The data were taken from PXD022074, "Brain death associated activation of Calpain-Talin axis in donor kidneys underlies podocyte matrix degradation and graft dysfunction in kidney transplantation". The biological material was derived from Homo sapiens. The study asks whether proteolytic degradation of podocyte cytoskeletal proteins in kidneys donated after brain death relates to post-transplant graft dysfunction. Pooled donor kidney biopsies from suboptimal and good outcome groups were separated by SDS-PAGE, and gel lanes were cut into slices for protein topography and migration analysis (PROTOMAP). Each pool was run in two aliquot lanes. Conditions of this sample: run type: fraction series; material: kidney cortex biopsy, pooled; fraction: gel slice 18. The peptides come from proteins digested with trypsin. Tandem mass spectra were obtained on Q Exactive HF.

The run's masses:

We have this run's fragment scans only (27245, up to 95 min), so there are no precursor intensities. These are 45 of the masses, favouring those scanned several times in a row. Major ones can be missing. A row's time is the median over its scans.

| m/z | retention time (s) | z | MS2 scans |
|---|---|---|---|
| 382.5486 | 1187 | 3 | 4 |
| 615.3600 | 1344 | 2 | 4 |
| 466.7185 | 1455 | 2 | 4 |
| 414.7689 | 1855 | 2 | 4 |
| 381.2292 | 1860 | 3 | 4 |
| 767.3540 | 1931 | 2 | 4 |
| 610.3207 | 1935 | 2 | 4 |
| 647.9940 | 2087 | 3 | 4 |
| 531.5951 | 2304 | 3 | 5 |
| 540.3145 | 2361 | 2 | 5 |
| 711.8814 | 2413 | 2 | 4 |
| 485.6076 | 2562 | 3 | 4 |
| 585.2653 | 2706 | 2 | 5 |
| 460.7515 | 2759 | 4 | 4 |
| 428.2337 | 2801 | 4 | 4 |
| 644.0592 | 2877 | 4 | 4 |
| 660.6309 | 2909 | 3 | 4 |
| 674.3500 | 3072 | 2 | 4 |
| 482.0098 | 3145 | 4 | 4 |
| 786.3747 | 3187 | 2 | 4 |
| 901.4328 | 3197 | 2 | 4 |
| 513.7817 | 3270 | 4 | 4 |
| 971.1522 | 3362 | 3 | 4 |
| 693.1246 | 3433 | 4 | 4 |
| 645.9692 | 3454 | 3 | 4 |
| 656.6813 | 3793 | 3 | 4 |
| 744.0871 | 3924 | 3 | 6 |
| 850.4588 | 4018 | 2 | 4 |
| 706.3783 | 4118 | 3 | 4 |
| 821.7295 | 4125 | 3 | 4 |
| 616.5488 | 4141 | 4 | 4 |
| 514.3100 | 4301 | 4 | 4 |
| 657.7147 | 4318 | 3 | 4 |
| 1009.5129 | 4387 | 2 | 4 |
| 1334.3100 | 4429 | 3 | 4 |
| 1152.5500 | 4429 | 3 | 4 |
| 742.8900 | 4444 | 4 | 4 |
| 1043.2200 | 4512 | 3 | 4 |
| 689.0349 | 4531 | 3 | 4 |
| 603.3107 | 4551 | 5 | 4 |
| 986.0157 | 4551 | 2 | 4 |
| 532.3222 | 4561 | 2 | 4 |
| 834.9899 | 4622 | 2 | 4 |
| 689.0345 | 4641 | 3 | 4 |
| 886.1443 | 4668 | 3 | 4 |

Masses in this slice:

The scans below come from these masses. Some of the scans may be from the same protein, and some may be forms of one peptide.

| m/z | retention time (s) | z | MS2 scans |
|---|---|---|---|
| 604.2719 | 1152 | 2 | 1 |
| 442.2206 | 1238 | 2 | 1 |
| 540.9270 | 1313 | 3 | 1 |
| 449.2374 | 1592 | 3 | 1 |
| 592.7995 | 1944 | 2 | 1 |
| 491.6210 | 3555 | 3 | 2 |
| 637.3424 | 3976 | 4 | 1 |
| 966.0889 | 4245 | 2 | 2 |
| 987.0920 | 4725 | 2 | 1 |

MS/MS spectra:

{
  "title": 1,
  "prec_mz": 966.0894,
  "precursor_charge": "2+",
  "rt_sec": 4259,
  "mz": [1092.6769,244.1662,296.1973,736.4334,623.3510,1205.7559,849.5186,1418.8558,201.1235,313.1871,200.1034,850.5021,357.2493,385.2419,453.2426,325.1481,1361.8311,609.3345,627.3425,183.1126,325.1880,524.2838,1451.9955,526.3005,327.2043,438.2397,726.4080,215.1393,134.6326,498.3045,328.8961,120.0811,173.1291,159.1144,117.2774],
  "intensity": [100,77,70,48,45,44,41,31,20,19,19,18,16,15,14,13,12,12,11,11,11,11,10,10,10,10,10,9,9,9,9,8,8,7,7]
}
Fragment ions: 244.1662 y(2) +PK; 357.2493 y(3) +L; 498.3045 y(9)++; 1092.6769 y(10) +P; 1205.7559 y(11) +L; 1361.8311 y(13) +GV; 1418.8558 y(14) +G; 201.1235 b(2) +VT; 385.2419 b(4) +IA; 627.3425 b(7) +QGG; 726.4080 b(8) +V; 183.1126 b(2)-H2O; 296.1973 b(3)-H2O; 609.3345 b(7)-H2O; 173.1291 a(2); 200.1034 AQ internal; 215.1393 TI internal; 313.1871 IAQ internal; 325.1880 LPN internal; 453.2426 PNIQ internal; 524.2838 PNIQA internal; 623.3510 PNIQAV internal
Ranking:
  VTIAQGGVLPNIQAVLLPK - secure
Source protein: Histone H2A type 1-D (H2AC7, P20671) (or a close relative)

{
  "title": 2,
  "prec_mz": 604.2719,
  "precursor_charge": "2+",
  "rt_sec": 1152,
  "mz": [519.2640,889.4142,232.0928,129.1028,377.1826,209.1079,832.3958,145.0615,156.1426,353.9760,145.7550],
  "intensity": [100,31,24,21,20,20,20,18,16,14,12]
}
Fragment ions: 519.2640 y(5); 832.3958 y(8) +GQQ; 889.4142 y(9) +G; 145.0615 b(2) +SG; 232.0928 b(3) +S; 129.1028 y(1)-H2O
Ranking:
  SGSSGGQQPSGMK - probable
Source protein: MICOS complex subunit MIC25 (CHCHD6, Q9BRQ6)

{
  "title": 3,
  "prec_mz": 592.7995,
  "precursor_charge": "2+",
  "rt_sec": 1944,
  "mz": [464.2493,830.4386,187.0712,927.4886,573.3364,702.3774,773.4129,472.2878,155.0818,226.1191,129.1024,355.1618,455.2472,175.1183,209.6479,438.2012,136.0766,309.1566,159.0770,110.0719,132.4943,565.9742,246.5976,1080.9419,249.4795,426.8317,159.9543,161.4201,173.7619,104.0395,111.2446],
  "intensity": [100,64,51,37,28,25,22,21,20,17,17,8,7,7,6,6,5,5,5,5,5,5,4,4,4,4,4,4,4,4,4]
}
Fragment ions: 175.1183 y(1) +R; 472.2878 y(4) +PSL; 573.3364 y(5) +T; 702.3774 y(6) +E; 773.4129 y(7) +A; 830.4386 y(8) +G; 927.4886 y(9) +P; 464.2493 y(9)++; 187.0712 b(2) +GE; 355.1618 b(4) +AP; 455.2472 y(9)-H2O++; 159.0770 a(2); 155.0818 PG internal; 226.1191 APG internal
Ranking:
  GEAPGAETPSLR - secure
Source protein: Transmembrane and ubiquitin-like domain-containing protein 1 (TMUB1, Q9BVT8)

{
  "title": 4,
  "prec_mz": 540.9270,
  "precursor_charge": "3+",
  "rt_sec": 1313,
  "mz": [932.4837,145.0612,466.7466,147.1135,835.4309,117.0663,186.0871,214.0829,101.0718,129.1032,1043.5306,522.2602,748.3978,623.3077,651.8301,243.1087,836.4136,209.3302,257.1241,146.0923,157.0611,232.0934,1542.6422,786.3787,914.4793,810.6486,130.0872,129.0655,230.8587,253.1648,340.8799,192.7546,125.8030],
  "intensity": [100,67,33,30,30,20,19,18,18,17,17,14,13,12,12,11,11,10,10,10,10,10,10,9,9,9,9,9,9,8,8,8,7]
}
Against scan 2, this peptide measures about 413.23 Da heavier. Recurring here: scan 2's b(2) and b(3). Moved by the same mass: that scan's y(5) to 932.4837 (y(9) here).
Fragment ions: 147.1135 y(1) +K; 748.3978 y(7); 835.4309 y(8) +S; 932.4837 y(9) +P; 466.7466 y(9)++; 623.3077 y(12)++ +GQQ; 651.8301 y(13)++ +G; 145.0612 b(2) +SG; 232.0934 b(3) +S; 129.1032 y(1)-H2O; 130.0872 y(1)-NH3; 914.4793 y(9)-H2O; 1043.5306 y(10)-NH3; 522.2602 y(10)-NH3++; 214.0829 b(3)-H2O; 117.0663 a(2); 186.0871 GQ internal; 243.1087 GGQ internal; 257.1241 QQ internal; 101.0718 immonium Q
Ranking:
  SGSSGGQQPSGMKEGVK - secure
Source protein: MICOS complex subunit MIC25 (CHCHD6, Q9BRQ6)

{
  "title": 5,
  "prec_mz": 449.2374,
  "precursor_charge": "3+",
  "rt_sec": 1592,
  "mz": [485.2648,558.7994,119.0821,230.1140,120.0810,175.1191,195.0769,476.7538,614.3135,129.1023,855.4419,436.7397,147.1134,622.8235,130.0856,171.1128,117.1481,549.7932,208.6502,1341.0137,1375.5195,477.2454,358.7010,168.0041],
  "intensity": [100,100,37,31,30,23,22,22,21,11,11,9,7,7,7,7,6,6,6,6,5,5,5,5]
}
Fragment ions: 175.1191 y(1) +R; 436.7397 y(7)++; 485.2648 y(8)++ +P; 558.7994 y(9)++ +F; 622.8235 y(10)++ +Q; 230.1140 b(2) +TQ; 855.4419 y(7)-NH3; 476.7538 y(8)-NH3++; 549.7932 y(9)-H2O++; 614.3135 y(10)-NH3++; 120.0810 immonium F
Ranking:
  TQFPGREQQVR - secure
Source protein: Transmembrane and ubiquitin-like domain-containing protein 1 (TMUB1, Q9BVT8)

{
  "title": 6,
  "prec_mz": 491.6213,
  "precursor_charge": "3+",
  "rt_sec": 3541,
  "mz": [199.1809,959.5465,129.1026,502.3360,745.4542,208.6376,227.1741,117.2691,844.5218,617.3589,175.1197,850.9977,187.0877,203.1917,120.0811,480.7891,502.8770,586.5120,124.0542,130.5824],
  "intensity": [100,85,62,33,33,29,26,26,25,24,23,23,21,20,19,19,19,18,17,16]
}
Fragment ions: 175.1197 y(1) +R; 502.3360 y(4) +TLL; 617.3589 y(5) +D; 745.4542 y(6) +K; 844.5218 y(7) +V; 959.5465 y(8) +D; 227.1741 b(2) +LL; 199.1809 a(2)
Ranking:
  LLTWDVKDTLLR - secure
Source protein: Haloacid dehalogenase-like hydrolase domain-containing protein 3 (HDHD3, Q9BSH5)

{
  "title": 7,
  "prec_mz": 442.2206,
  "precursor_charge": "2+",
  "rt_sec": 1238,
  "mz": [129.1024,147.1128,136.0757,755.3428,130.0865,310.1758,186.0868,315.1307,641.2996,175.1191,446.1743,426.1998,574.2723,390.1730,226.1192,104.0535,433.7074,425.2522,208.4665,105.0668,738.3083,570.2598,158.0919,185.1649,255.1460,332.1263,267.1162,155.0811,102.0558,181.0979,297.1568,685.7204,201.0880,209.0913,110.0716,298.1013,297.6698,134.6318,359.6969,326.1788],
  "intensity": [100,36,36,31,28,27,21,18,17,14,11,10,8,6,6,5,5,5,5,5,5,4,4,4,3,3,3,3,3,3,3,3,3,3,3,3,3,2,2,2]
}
Fragment ions: 147.1128 y(1) +K; 310.1758 y(2) +Y; 570.2598 y(4) +EM; 641.2996 y(5) +A; 755.3428 y(6) +N; 574.2723 b(5); 129.1024 y(1)-H2O; 130.0865 y(1)-NH3; 738.3083 y(6)-NH3; 226.1192 b(2)-NH3; 297.1568 b(3)-NH3; 426.1998 b(4)-NH3; 433.7074 prec-NH3++; 158.0919 NA-CO internal; 186.0868 NA internal; 201.0880 AE internal; 315.1307 NAE internal; 332.1263 AEM internal; 446.1743 NAEM internal; 102.0558 immonium E; 104.0535 immonium M; 136.0757 immonium Y
Ranking:
  KNAEMYK - secure
Source protein: MICOS complex subunit MIC25 (CHCHD6, Q9BRQ6)

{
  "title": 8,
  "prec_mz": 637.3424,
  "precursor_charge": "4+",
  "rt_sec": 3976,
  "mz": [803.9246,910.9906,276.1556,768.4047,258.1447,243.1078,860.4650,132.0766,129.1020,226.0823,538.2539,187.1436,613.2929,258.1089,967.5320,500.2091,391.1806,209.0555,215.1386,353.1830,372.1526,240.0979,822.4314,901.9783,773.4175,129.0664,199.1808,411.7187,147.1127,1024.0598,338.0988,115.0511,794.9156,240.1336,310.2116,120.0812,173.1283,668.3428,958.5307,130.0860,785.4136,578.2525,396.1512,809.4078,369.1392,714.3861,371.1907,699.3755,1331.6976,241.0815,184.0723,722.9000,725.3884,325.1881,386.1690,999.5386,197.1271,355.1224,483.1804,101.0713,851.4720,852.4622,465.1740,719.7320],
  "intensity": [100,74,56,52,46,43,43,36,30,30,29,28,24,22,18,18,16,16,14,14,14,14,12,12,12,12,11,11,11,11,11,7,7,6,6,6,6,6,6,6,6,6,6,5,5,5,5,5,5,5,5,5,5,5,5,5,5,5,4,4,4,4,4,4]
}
Fragment ions: 147.1127 y(1) +K; 276.1556 y(2) +E; 391.1806 y(3) +D; 538.2539 y(4) +F; 822.4314 y(7) +GKV; 411.7187 y(7)++; 668.3428 y(11)++; 768.4047 y(13)++ +SI; 803.9246 y(14)++ +A; 860.4650 y(15)++ +L; 910.9906 y(16)++ +T; 967.5320 y(17)++ +L; 1024.0598 y(18)++ +L; 243.1078 b(2) +NQ; 372.1526 b(3) +E; 500.2091 b(4) +Q; 613.2929 b(5) +L; 129.1020 y(1)-H2O; 130.0860 y(1)-NH3; 258.1447 y(2)-H2O; 794.9156 y(14)-H2O++; 851.4720 y(15)-H2O++; 901.9783 y(16)-H2O++; 958.5307 y(17)-H2O++; 226.0823 b(2)-NH3; 355.1224 b(3)-NH3; 483.1804 b(4)-NH3; 809.4078 b(7)-H2O; 187.1436 LT-CO internal; 197.1271 LT-H2O internal; 215.1386 LT internal; 240.0979 QE-H2O internal; 258.1089 QE internal; 353.1830 EQL-H2O internal; 371.1907 EQL internal; 386.1690 QEQ internal; 101.0713 immonium Q; 120.0812 immonium F
Ranking:
  NQEQLLTLASILREDGKVFDEK - secure
Source protein: Heme-binding protein 2 (HEBP2, Q9Y5Z4)

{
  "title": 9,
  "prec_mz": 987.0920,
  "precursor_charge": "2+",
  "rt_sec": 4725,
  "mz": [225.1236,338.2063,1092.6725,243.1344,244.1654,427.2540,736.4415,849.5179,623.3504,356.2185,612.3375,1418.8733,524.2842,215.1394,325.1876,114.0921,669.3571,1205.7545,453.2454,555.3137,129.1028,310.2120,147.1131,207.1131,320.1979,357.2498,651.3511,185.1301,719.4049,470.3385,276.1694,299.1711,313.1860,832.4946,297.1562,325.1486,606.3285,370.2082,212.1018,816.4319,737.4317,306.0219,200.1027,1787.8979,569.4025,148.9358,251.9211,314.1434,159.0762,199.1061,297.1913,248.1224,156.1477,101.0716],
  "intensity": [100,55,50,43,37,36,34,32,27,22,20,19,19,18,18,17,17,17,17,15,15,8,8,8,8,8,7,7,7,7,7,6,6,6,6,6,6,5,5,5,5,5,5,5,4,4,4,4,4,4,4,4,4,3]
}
Against scan 1, this peptide measures about 42.01 Da heavier. The peaks in common include that scan's y(2), y(3), y(10), y(11) and y(14). Shifted by that mass: that scan's b(2) to 243.1344, b(4) to 427.2540, b(7) to 669.3571.
Fragment ions: 147.1131 y(1) +K; 244.1654 y(2) +P; 357.2498 y(3) +L; 470.3385 y(4) +L; 569.4025 y(5) +V; 1092.6725 y(10); 1205.7545 y(11) +L; 1418.8733 y(14) +GGV; 243.1344 b(2) +[Acetyl]-VT; 356.2185 b(3) +I; 427.2540 b(4) +A; 555.3137 b(5) +Q; 612.3375 b(6) +G; 669.3571 b(7) +G; 129.1028 y(1)-H2O; 225.1236 b(2)-H2O; 338.2063 b(3)-H2O; 651.3511 b(7)-H2O; 114.0921 a(1); 215.1394 a(2); 185.1301 IA internal; 200.1027 AQ internal; 212.1018 PN internal; 299.1711 QAV internal; 310.2120 VLP internal; 313.1860 IAQ internal; 314.1434 AQGG internal; 325.1876 LPN internal; 370.2082 IAQG internal; 453.2454 PNIQ internal; 524.2842 PNIQA internal; 623.3504 PNIQAV internal; 101.0716 immonium Q
Ranking:
  [Acetyl]-VTIAQGGVLPNIQAVLLPK - probable
Source protein: Histone H2A type 1-D (H2AC7, P20671) (or a close relative)

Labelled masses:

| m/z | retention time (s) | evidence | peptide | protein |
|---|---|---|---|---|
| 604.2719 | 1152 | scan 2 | SGSSGGQQPSGMK | CHCHD6 |
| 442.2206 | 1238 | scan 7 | KNAEMYK | CHCHD6 |
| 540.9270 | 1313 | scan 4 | SGSSGGQQPSGMKEGVK | CHCHD6 |
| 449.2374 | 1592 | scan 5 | TQFPGREQQVR | TMUB1 |
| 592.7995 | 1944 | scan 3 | GEAPGAETPSLR | TMUB1 |
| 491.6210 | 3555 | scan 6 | LLTWDVKDTLLR | HDHD3 |
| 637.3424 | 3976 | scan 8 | NQEQLLTLASILREDGKVFDEK | HEBP2 |
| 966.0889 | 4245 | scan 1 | VTIAQGGVLPNIQAVLLPK | H2AC7 (or a close relative) |
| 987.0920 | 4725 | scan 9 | [Acetyl]-VTIAQGGVLPNIQAVLLPK | H2AC7 (or a close relative) |

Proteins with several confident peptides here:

- Scans 2, 4 and 7: 3 peptides of MICOS complex subunit MIC25 (CHCHD6, Q9BRQ6). These scans cover residues 72-88 and 165-171 of its 235 residues.
- Scans 3 and 5: 2 peptides of Transmembrane and ubiquitin-like domain-containing protein 1 (TMUB1, Q9BVT8). These scans cover residues 64-75 and 131-141 of its 246 residues.